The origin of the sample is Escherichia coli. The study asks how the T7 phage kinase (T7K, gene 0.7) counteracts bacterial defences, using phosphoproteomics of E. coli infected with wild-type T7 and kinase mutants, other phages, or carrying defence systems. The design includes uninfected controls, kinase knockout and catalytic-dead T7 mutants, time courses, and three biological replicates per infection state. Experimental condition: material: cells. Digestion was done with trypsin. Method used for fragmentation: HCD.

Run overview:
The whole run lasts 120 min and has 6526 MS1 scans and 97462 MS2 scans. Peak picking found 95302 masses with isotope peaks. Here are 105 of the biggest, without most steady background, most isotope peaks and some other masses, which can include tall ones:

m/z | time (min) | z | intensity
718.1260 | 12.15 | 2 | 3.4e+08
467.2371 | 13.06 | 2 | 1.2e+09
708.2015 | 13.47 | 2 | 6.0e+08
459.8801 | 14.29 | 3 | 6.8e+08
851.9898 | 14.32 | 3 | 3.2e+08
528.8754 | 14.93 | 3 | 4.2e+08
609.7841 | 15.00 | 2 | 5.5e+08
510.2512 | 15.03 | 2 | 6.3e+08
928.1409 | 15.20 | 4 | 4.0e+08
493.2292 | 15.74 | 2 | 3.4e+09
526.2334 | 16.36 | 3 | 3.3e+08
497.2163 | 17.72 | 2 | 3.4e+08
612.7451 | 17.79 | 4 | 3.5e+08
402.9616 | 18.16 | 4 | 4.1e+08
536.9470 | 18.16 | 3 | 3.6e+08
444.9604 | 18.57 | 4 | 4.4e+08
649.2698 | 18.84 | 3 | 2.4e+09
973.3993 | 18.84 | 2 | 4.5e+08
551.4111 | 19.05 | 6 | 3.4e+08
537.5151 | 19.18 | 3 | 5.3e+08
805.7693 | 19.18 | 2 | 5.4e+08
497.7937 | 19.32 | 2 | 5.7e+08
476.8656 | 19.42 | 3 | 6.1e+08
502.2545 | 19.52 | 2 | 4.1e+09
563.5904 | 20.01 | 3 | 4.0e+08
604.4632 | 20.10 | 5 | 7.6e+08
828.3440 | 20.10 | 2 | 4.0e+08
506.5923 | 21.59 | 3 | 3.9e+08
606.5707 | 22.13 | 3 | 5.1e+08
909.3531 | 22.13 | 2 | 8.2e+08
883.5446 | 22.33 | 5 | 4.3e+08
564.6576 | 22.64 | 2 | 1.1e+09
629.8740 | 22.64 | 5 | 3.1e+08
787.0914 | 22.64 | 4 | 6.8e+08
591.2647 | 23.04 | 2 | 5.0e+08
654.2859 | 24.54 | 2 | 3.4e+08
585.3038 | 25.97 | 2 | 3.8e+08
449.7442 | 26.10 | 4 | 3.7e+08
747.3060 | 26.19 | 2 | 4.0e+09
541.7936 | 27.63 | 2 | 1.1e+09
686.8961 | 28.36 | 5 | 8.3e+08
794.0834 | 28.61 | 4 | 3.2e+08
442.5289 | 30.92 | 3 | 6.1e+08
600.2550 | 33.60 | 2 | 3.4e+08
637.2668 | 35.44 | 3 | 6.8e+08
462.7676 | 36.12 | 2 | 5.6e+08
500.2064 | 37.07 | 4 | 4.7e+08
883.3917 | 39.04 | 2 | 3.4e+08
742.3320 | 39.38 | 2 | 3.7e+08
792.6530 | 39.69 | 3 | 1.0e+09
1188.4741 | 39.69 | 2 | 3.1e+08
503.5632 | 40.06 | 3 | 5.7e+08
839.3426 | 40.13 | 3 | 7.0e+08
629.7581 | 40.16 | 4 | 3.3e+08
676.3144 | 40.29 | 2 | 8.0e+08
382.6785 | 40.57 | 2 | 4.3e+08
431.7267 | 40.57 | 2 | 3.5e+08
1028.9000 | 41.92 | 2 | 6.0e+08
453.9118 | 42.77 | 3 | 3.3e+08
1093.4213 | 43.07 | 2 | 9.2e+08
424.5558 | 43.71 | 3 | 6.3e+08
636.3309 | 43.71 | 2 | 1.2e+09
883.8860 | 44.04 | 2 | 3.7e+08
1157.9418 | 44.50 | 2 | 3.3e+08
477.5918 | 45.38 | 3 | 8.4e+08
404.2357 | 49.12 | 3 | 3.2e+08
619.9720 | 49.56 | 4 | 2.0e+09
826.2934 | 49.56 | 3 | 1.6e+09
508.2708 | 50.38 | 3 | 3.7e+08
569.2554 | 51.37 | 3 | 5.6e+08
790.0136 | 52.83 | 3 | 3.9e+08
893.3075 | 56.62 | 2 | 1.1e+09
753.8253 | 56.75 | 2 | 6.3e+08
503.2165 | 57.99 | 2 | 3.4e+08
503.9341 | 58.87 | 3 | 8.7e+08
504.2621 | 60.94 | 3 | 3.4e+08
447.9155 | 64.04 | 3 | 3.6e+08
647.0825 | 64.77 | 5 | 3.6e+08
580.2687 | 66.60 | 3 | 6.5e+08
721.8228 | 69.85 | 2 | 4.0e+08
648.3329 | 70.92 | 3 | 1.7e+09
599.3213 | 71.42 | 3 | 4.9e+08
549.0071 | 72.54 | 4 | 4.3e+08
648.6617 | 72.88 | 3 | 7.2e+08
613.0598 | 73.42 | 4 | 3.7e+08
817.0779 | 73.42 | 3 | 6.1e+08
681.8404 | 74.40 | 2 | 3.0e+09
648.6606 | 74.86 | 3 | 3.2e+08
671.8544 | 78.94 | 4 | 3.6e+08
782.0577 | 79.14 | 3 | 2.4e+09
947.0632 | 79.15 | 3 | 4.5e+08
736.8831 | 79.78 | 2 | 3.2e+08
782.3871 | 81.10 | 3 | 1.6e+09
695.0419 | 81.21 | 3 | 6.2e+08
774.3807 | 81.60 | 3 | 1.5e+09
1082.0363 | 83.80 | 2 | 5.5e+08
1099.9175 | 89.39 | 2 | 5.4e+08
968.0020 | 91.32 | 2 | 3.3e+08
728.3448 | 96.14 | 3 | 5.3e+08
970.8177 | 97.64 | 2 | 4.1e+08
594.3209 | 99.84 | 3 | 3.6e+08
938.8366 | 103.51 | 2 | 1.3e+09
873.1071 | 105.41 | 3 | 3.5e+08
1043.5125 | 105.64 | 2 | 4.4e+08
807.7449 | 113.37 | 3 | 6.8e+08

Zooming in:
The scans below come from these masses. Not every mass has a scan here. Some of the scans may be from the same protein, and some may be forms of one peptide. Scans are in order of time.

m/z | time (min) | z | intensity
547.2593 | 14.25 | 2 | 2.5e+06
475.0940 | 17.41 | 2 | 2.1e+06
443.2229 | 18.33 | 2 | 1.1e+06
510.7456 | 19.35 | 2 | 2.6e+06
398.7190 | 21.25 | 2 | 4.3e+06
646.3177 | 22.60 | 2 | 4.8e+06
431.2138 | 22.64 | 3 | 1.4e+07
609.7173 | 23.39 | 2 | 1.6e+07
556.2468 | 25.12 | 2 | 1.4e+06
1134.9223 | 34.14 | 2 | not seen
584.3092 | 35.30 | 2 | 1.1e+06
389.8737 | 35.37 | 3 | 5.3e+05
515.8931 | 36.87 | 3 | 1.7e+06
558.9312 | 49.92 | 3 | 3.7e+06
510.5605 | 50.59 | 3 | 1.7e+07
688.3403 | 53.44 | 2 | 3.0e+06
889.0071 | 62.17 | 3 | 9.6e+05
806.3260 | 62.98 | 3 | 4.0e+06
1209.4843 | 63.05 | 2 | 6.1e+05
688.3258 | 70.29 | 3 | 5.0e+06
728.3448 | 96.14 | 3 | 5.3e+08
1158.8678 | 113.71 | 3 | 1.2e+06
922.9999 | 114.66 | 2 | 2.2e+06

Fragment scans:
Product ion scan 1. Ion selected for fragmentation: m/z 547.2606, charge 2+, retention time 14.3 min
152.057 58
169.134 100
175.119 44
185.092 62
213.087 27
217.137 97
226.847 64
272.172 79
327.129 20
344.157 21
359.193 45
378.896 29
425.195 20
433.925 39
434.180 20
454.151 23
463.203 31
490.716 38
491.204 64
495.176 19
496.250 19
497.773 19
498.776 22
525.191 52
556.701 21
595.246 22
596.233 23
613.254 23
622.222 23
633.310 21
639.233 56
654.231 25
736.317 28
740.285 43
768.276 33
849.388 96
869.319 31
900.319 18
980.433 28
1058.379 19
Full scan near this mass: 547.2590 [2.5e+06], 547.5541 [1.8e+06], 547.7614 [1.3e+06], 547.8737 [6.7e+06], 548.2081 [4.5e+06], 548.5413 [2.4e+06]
Proposed peptide: LMSEHHPDK (prob. 99%)
Identified fragments: 217.137 (a2) | 849.388 (y7) | 359.193 (y3) | 490.716 (y8(2+)) | 980.433 (y8) | 633.310 (y5) | 425.195 (y7(2+)) | 496.250 (y4)

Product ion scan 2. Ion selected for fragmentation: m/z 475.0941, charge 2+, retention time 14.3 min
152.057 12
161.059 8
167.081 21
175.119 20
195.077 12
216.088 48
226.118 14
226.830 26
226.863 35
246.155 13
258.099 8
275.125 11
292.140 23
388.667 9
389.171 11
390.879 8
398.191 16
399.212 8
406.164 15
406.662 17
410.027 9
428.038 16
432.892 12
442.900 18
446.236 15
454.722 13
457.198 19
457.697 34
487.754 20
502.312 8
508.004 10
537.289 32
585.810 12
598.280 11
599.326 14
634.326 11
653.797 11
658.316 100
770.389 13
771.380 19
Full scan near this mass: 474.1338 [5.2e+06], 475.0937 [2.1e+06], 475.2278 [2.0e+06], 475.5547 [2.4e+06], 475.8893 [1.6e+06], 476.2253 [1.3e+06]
Proposed peptide: unidentified

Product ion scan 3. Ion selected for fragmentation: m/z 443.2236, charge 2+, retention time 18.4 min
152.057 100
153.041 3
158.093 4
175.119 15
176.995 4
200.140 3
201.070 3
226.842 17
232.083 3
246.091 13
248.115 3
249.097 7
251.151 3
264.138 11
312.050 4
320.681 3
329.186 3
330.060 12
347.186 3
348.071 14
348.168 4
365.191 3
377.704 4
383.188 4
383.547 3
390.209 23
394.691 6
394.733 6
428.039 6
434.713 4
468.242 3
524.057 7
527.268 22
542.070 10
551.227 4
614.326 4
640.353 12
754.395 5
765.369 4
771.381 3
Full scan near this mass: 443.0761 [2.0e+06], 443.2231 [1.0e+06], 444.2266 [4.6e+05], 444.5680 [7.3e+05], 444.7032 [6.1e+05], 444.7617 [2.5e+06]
Proposed peptide: MNLHGASR (prob. 99%)
Identified fragments: 390.209 (y4) | 527.268 (y5) | 175.119 (y1) | 246.091 (b2) | 640.353 (y6) | 264.138 (y5(2+)) | 754.395 (y7) | 377.704 (y7(2+)) | 434.713 (precursor-NH3(2+)) | 158.093 (y1-NH3) | 320.681 (y6(2+)) | 365.191 (internal NLH)

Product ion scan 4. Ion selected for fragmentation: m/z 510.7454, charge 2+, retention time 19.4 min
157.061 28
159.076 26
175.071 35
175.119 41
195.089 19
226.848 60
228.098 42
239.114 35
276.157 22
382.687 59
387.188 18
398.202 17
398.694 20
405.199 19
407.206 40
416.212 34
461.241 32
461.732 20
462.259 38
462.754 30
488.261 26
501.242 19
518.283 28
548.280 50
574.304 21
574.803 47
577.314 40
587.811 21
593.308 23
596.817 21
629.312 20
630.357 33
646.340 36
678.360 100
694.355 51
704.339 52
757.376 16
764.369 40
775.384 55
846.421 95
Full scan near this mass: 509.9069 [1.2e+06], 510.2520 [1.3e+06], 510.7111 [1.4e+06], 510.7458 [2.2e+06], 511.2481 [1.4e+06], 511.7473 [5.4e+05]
Proposed peptide: SSAEQLEEK (prob. 99%)
Identified fragments: 846.421 (y7) | 775.384 (y6) | 228.098 (b3-H2O) | 646.340 (y5) | 175.071 (b2) | 157.061 (b2-H2O) | 518.283 (y4) | 276.157 (y2) | 629.312 (y5-NH3) | 405.199 (y3) | 387.188 (y3-H2O) | 757.376 (y6-H2O)

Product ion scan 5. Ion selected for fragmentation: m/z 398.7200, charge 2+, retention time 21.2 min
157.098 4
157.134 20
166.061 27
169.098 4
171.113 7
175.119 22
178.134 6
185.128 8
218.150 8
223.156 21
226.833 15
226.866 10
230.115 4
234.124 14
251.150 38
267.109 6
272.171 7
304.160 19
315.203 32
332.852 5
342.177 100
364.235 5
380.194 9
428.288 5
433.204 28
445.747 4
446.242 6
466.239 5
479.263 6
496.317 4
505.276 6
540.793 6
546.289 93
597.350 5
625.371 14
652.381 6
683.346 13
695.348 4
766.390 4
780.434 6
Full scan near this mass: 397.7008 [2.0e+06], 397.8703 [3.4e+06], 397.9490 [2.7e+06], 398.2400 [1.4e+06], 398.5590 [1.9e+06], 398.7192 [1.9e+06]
Proposed peptide: IHLDGNK (prob. 99%)
Identified fragments: 342.177 (y6(2+)) | 546.289 (y5) | 251.150 (b2) | 433.204 (y4) | 223.156 (a2) | 683.346 (y6) | 479.263 (b4) | 364.235 (b3)
Probable co-eluting peptide: LATQQSHIPAK, 3+, precursor 398.56. Ions: 185.128 (b2) | 218.150 (y2) | 315.203 (y3) | 428.288 (y4) | 652.381 (y6) | 766.390 (b7) | 780.434 (y7)

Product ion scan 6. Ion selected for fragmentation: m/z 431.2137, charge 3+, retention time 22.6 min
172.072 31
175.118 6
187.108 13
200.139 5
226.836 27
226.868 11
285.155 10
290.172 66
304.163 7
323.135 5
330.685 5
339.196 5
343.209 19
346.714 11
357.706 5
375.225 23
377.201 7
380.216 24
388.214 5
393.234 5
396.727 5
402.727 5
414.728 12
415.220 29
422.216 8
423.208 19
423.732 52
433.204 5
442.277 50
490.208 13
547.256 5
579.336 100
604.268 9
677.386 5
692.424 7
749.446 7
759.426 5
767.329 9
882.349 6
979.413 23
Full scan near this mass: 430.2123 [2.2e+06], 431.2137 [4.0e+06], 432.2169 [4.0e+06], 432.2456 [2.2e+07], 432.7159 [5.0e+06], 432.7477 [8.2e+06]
Proposed peptide: IAKPDYGNEER (prob. 90%)
Identified fragments: 979.413 (y8) | 490.208 (y8(2+)) | 604.268 (y5) | 767.329 (y6) | 304.163 (y2) | 175.118 (y1) | 882.349 (y7) | 433.204 (y3)

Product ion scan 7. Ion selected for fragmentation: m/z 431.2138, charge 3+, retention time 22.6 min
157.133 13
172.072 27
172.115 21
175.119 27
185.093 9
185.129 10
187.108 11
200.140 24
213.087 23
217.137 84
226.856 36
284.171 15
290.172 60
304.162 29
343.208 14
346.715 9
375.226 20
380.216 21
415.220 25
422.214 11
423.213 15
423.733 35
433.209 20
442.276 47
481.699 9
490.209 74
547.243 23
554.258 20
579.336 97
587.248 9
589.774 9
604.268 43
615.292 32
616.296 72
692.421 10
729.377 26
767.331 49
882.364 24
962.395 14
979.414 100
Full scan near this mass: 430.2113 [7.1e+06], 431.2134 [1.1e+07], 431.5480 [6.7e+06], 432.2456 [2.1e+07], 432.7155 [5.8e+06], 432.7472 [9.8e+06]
Same precursor as scan 6 and at about the same time. The peaks in common include scan 6's y1, y2, y3, y5, y6, y7, y8 and y8(2+).
Proposed peptide: IAKPDYGNEER (prob. 99%)
Identified fragments: 979.414 (y8) | 490.209 (y8(2+)) | 767.331 (y6) | 604.268 (y5) | 304.162 (y2) | 175.119 (y1) | 882.364 (y7) | 547.243 (y4) | 433.209 (y3) | 554.258 (y9(2+)) | 962.395 (y8-NH3) | 157.133 (a2) | 185.129 (b2) | 481.699 (y8-NH3(2+)) | 589.774 (y10(2+)) | 587.248 (y5-NH3)

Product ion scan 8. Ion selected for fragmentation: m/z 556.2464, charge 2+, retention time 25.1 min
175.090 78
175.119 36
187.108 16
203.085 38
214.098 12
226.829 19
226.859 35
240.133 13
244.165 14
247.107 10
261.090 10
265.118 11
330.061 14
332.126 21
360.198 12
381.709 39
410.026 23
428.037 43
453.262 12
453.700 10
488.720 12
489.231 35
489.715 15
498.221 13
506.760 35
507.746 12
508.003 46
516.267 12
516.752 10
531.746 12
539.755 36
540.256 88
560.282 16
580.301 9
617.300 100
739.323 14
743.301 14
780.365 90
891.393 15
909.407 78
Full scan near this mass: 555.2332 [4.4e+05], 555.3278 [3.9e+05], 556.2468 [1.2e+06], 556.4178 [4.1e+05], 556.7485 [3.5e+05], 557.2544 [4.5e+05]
Proposed peptide: AMEYGAENAR (prob. 99%)
Identified fragments: 617.300 (y6) | 780.365 (y7) | 175.090 (a2) | 909.407 (y8) | 203.085 (b2) | 175.119 (y1) | 332.126 (b3) | 560.282 (y5) | 891.393 (y8-H2O) | 360.198 (y3) | 261.090 (internal ME)

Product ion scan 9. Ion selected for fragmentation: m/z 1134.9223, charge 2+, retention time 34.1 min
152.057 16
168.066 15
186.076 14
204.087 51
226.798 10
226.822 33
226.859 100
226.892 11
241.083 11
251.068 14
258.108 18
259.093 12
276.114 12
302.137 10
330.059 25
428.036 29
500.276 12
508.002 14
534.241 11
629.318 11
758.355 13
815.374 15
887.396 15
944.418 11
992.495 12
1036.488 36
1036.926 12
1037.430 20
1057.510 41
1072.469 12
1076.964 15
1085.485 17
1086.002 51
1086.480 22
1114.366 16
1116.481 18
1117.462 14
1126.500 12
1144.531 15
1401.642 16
Proposed peptide: no confident match

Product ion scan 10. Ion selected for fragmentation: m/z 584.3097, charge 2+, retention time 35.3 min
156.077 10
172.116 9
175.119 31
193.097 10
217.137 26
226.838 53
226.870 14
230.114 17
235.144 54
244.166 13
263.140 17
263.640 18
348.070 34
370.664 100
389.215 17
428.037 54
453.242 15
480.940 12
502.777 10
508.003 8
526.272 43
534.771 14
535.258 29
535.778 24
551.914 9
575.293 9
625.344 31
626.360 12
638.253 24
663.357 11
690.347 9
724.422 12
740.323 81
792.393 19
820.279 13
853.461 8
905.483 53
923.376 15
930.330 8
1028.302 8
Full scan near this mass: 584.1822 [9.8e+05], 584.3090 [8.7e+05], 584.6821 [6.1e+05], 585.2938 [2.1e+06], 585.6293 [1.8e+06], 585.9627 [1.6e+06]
Proposed peptide: YVLEKMQEK (prob. 99%)
Identified fragments: 235.144 (a2) | 905.483 (y7) | 535.258 (y4) | 792.393 (y6) | 263.140 (b2) | 453.242 (y7(2+)) | 663.357 (y5) | 502.777 (y8(2+))

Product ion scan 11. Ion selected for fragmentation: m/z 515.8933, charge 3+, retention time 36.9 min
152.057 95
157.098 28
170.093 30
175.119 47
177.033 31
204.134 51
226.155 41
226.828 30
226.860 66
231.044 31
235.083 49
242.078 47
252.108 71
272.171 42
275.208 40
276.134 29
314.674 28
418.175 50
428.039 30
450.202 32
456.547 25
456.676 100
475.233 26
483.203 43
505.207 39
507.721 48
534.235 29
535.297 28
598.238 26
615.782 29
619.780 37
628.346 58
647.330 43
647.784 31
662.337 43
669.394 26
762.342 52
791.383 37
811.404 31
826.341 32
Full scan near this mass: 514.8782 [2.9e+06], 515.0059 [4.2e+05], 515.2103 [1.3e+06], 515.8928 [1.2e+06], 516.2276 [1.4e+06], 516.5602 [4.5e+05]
Proposed peptide: NHMSLHDLC[+57.0215]SGM[+15.9949]K (prob. 90%)
Identified fragments: 252.108 (b2) | 762.342 (y7-CH4SO) | 418.175 (b7(2+)) | 235.083 (b2-NH3) | 826.341 (y7) | 647.784 (y11(2+)) | 534.235 (y5-CH4SO) | 615.782 (y11-CH4SO(2+)) | 598.238 (y5)

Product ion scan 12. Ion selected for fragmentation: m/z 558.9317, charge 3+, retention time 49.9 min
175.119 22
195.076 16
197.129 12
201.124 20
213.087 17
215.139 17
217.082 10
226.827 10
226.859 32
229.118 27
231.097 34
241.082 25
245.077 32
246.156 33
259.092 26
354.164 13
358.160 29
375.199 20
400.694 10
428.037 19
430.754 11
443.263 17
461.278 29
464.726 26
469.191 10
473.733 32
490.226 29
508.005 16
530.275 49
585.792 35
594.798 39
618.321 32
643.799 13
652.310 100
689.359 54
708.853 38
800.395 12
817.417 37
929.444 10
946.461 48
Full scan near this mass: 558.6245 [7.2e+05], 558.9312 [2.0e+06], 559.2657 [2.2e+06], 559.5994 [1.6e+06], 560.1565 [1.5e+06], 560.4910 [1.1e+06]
Proposed peptide: EELDEIEQAKDEAR (prob. 99%)
Identified fragments: 652.310 (y11(2+)) | 689.359 (y6) | 530.275 (y9(2+)) | 946.461 (y8) | 594.798 (y10(2+)) | 708.853 (y12(2+)) | 817.417 (y7) | 585.792 (y10-H2O(2+)) | 231.097 (a2) | 246.156 (y2) | 245.077 (internal DE) | 618.321 (y5) | 473.733 (y8(2+)) | 490.226 (y4) | 358.160 (internal ELD) | 229.118 (internal LD) | 464.726 (y8-H2O(2+)) | 259.092 (b2) | 241.082 (b2-H2O) | 175.119 (y1) | 375.199 (y3) | 201.124 (internal LD-CO) | 643.799 (y11-NH3(2+)) | 354.164 (b3-H2O) | 800.395 (y7-NH3) | 217.082 (internal DE-CO) | 469.191 (b4-H2O) | 400.694 (y7-NH3(2+))

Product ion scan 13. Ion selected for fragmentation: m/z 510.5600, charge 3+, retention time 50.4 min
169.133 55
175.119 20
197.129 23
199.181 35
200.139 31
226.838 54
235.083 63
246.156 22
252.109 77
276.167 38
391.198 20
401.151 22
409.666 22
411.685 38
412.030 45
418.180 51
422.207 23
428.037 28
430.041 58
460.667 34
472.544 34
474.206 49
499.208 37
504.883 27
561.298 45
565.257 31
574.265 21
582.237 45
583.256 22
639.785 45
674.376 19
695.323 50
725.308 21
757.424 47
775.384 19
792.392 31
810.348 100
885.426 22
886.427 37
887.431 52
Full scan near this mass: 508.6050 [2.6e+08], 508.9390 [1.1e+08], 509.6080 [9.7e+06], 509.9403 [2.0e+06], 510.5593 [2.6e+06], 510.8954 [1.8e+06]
Compared with scan 11, the neutral mass is about 16.00 Da lighter. Shared peaks include that scan's b2 and b7(2+). Shifted by that mass, divided by the ion's charge: that scan's y5 to 582.237, y7 to 810.348, y11(2+) to 639.785.
Proposed peptide: NHMSLHDLC[+57.0215]SGMK (prob. 99%)
Identified fragments: 810.348 (y7) | 252.109 (b2) | 235.083 (b2-NH3) | 418.180 (b7(2+)) | 695.323 (y6) | 474.206 (y8(2+)) | 639.785 (y11(2+)) | 582.237 (y5) | 472.544 (y12(3+)) | 565.257 (b5-H2O) | 504.883 (precursor-NH3(3+)) | 422.207 (y4) | 409.666 (b7-NH3(2+)) | 574.265 (y10(2+))

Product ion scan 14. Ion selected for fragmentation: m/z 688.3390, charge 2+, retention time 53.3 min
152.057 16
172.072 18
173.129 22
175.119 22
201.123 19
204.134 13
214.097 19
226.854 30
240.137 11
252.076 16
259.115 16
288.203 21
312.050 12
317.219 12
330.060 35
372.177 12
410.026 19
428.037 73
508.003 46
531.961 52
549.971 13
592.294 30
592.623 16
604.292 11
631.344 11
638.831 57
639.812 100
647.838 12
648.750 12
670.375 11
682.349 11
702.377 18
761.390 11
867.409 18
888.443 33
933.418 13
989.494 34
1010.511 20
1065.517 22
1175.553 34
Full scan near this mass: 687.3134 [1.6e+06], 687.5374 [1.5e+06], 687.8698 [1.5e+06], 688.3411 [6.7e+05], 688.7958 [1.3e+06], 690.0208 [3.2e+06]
Proposed peptide: VTGETGEAIDDLR (prob. 99%)
Identified fragments: 1175.553 (y11) | 989.494 (y9) | 888.443 (y8) | 175.119 (y1) | 173.129 (a2) | 288.203 (y2) | 201.123 (b2) | 702.377 (y6) | 240.137 (b3-H2O) | 631.344 (y5)

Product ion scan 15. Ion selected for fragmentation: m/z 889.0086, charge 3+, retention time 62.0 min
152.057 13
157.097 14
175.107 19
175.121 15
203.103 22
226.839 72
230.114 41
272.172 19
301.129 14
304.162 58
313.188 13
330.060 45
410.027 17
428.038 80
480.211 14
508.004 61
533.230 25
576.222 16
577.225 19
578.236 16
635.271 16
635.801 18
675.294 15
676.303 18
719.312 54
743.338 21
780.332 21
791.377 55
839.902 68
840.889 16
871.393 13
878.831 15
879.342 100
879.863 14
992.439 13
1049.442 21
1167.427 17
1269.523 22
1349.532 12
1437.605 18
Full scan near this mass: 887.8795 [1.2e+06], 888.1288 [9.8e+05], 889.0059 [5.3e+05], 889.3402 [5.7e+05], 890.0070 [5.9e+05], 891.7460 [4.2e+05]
Proposed peptide: TTNYYHPESDC[+305.0682]GIC[+57.0215]WNDER (prob. 85%)
Identified fragments: 879.342 (y6) | 304.162 (y2) | 719.312 (y5) | 533.230 (y4) | 203.103 (b2) | 1049.442 (y8) | 780.332 (b6) | 175.107 (a2) | 578.236 (internal NYYH) | 175.121 (y1) | 480.211 (b4) | 992.439 (y7)

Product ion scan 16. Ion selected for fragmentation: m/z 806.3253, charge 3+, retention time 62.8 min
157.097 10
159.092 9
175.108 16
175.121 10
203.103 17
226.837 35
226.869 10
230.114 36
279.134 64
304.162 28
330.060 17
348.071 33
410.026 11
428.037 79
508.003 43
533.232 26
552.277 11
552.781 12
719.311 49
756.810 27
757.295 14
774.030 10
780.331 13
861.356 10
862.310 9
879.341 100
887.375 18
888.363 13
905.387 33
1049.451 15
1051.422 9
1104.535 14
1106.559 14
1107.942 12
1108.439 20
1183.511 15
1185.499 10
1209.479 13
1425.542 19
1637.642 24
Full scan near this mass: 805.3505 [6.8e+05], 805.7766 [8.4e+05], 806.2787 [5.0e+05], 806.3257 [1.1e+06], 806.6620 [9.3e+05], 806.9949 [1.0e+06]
Compared with scan 15, this peptide measures about 248.05 Da lighter. The peaks in common include that scan's b2, b6, y1, y2, y4, y5, y6 and y8.
Proposed peptide: TTNYYHPESDC[+57.0215]GIC[+57.0215]WNDER (prob. 99%)
Identified fragments: 879.341 (y6) | 719.311 (y5) | 304.162 (y2) | 533.232 (y4) | 1637.642 (y13) | 1108.439 (y17(2+) isotope) | 1425.542 (b12) | 203.103 (b2) | 175.108 (a2) | 1049.451 (y8) | 780.331 (b6) | 1209.479 (y9) | 1107.942 (y17(2+)) | 175.121 (y1) | 159.092 (imm. W) | 862.310 (y6-NH3)

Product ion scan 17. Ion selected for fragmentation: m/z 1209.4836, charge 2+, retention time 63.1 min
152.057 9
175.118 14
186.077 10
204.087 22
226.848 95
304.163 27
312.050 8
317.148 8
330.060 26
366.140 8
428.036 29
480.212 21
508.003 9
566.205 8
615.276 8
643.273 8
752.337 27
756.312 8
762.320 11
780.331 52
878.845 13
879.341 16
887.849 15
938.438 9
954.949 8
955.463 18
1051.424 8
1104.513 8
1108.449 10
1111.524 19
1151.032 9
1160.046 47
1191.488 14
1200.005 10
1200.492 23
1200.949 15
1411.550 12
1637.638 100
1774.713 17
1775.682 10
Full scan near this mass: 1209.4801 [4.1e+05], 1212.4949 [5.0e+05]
Proposed peptide: TTNYYHPESDC[+57.0215]GIC[+57.0215]WNDER picked at isotope +1 (prob. 90%)
Identified fragments: 1637.638 (y13) | 780.331 (b6) | 304.163 (y2) | 752.337 (a6) | 480.212 (b4) | 1774.713 (y14) | 879.341 (y6) | 887.849 (y14(2+)) | 1191.488 (y9-H2O) | 175.118 (y1) | 878.845 (y14-H2O(2+)) | 1411.550 (y11) | 762.320 (b6-H2O) | 317.148 (b3) | 615.276 (a5) | 643.273 (b5)

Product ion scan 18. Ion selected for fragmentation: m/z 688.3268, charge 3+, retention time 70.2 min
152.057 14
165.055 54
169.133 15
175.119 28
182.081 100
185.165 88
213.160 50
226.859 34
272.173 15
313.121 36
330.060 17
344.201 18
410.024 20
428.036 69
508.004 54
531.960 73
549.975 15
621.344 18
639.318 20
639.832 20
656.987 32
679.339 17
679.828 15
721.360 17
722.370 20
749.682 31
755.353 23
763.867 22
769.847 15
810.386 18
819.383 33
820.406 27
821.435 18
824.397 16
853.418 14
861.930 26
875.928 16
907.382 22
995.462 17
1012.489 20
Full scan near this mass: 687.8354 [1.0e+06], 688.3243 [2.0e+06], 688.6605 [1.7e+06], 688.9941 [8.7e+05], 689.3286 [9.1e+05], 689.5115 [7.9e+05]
Proposed peptide: VIMVDHEGNKVDGDQIMY (prob. 90%)
Identified fragments: 182.081 (y1) | 185.165 (a2) | 213.160 (b2) | 313.121 (y2) | 819.383 (b15(2+)) | 755.353 (b14(2+)) | 344.201 (b3) | 995.462 (b9) | 875.928 (b16(2+)) | 824.397 (b7)

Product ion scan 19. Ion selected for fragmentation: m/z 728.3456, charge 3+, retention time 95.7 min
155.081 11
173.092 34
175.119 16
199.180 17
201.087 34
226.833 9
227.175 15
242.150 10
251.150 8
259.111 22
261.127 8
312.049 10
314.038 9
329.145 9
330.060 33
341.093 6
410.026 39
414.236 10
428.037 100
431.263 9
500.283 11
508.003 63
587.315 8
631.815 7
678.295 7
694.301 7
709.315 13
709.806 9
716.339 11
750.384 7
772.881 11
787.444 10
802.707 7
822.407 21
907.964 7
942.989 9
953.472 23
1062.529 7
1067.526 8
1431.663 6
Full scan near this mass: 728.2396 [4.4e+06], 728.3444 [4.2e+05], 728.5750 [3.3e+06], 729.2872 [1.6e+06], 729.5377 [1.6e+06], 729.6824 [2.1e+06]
Proposed peptide: AEAGIVIS[+79.9663]ASHNPFYDNGIK (prob. 50%); AEAGIVISAS[+79.9663]HNPFYDNGIK (prob. 40%)
Localization is not certain.
Identified fragments for the first candidate: 173.092 (a2) | 201.087 (b2) | 953.472 (y8) | 822.407 (y15-H3PO4(2+)) | 772.881 (y14-H3PO4(2+)) | 716.339 (y13-H3PO4(2+)) | 414.236 (y4-NH3) | 242.150 (internal AGI) | 431.263 (y4) | 329.145 (b4) | 942.989 (y18-H3PO4(2+)) | 1067.526 (y9) | 1431.663 (y13-H3PO4)

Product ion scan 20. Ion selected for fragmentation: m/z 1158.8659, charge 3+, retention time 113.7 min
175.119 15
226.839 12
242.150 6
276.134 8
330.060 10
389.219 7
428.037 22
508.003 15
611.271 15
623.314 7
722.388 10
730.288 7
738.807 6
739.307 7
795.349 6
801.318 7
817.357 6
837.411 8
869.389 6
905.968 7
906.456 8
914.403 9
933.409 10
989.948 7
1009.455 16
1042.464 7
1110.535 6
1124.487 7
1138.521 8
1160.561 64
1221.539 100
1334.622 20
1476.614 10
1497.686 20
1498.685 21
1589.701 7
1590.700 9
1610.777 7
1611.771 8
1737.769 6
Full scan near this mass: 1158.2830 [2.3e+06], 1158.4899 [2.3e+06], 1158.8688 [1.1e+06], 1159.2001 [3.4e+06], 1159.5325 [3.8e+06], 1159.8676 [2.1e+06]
Proposed peptide: MHSATSDALQDDGFLFQLYLPDGDDVSVFDR (prob. 99%)
Identified fragments: 1221.539 (y11) | 1498.685 (y13 isotope) | 1497.686 (y13) | 1334.622 (y12) | 1009.455 (y9) | 175.119 (y1) | 611.271 (y11(2+)) | 722.388 (y6) | 1476.614 (b14) | 914.403 (b9) | 1590.700 (b15 isotope) | 1611.771 (y14 isotope) | 276.134 (internal FQ) | 837.411 (y7) | 1124.487 (y10) | 1589.701 (b15) | 1610.777 (y14) | 623.314 (y5) | 801.318 (b8) | 730.288 (b7) | 739.307 (b14(2+) isotope) | 389.219 (internal LFQ) | 1042.464 (b10) | 795.349 (b15(2+)) | 242.150 (internal LQ) | 738.807 (b14(2+))

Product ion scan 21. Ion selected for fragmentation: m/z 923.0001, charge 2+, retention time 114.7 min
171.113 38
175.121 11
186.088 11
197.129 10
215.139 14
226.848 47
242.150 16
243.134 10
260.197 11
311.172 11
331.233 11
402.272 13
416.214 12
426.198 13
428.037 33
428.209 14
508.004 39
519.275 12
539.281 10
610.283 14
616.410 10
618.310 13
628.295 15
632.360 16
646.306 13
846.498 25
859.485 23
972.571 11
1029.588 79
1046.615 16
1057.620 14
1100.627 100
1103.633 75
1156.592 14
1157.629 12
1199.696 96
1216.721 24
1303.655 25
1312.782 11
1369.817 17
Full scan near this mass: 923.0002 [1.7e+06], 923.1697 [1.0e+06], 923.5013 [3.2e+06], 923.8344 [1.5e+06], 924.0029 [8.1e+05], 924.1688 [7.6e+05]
Proposed peptide: TTTGDGIVAGLQVLAAMAR (prob. 99%)
Identified fragments: 1100.627 (y11) | 1199.696 (y12) | 1029.588 (y10) | 171.113 (internal GI) | 859.485 (y8) | 632.360 (y6) | 242.150 (internal LQ) | 628.295 (b7-H2O) | 618.310 (a7) | 646.306 (b7) | 519.275 (y5) | 972.571 (y9) | 1312.782 (y13) | 175.121 (y1)

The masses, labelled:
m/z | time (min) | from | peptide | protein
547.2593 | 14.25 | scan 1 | LMSEHHPDK | djlA
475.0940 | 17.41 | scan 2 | unknown | -
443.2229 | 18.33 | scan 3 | MNLHGASR | djlA
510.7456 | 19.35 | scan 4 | SSAEQLEEK | hscB
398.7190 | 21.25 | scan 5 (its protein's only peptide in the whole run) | IHLDGNK | yecV (rests on one peptide)
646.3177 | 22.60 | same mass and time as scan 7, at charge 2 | IAKPDYGNEER | -
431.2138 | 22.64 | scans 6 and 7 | IAKPDYGNEER | -
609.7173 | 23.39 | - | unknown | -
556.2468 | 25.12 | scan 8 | AMEYGAENAR | argG
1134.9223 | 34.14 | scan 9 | unknown | -
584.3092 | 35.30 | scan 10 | YVLEKMQEK | glmM
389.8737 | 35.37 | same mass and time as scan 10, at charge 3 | YVLEKMQEK | glmM
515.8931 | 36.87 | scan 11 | NHMSLHDLC[+57.0215]SGM[+15.9949]K | glmM
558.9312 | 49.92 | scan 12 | EELDEIEQAKDEAR | hscB
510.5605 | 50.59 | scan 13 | NHMSLHDLC[+57.0215]SGMK | glmM
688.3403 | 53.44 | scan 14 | VTGETGEAIDDLR | ygfB
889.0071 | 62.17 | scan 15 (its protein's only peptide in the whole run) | TTNYYHPESDC[+305.0682]GIC[+57.0215]WNDER | rfbC (rests on one peptide)
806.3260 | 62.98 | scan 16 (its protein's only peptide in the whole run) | TTNYYHPESDC[+57.0215]GIC[+57.0215]WNDER | rfbC (rests on one peptide)
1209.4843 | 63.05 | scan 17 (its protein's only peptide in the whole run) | TTNYYHPESDC[+57.0215]GIC[+57.0215]WNDER picked at isotope +1 | rfbC (rests on one peptide)
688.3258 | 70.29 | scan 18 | VIMVDHEGNKVDGDQIMY | glmM
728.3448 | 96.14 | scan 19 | AEAGIVIS[+79.9663]ASHNPFYDNGIK (site uncertain) | glmM
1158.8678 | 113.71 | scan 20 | MHSATSDALQDDGFLFQLYLPDGDDVSVFDR | ygfB
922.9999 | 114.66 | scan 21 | TTTGDGIVAGLQVLAAMAR | glmM

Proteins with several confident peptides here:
- Scans 1 and 3: 2 peptides of Co-chaperone protein DjlA (djlA, Q7AHS5). These scans cover residues 87-94 and 228-236 of its 271 residues.
- Scans 4 and 12: 2 peptides of Co-chaperone protein HscB (hscB, P0A6M1). These scans cover residues 100-113 and 159-167 of its 171 residues.
- Scans 10, 11, 13, 18, 19 and 21: 5 peptides of Phosphoglucosamine mutase (glmM, Q8X9L2). These scans cover residues 93-112, 247-264, 310-318 and 336-367 of its 445 residues.
- Scans 14 and 20: 2 peptides of UPF0149 protein YgfB (ygfB, P0A8C6). These scans cover residues 71-101 and 126-138 of its 192 residues.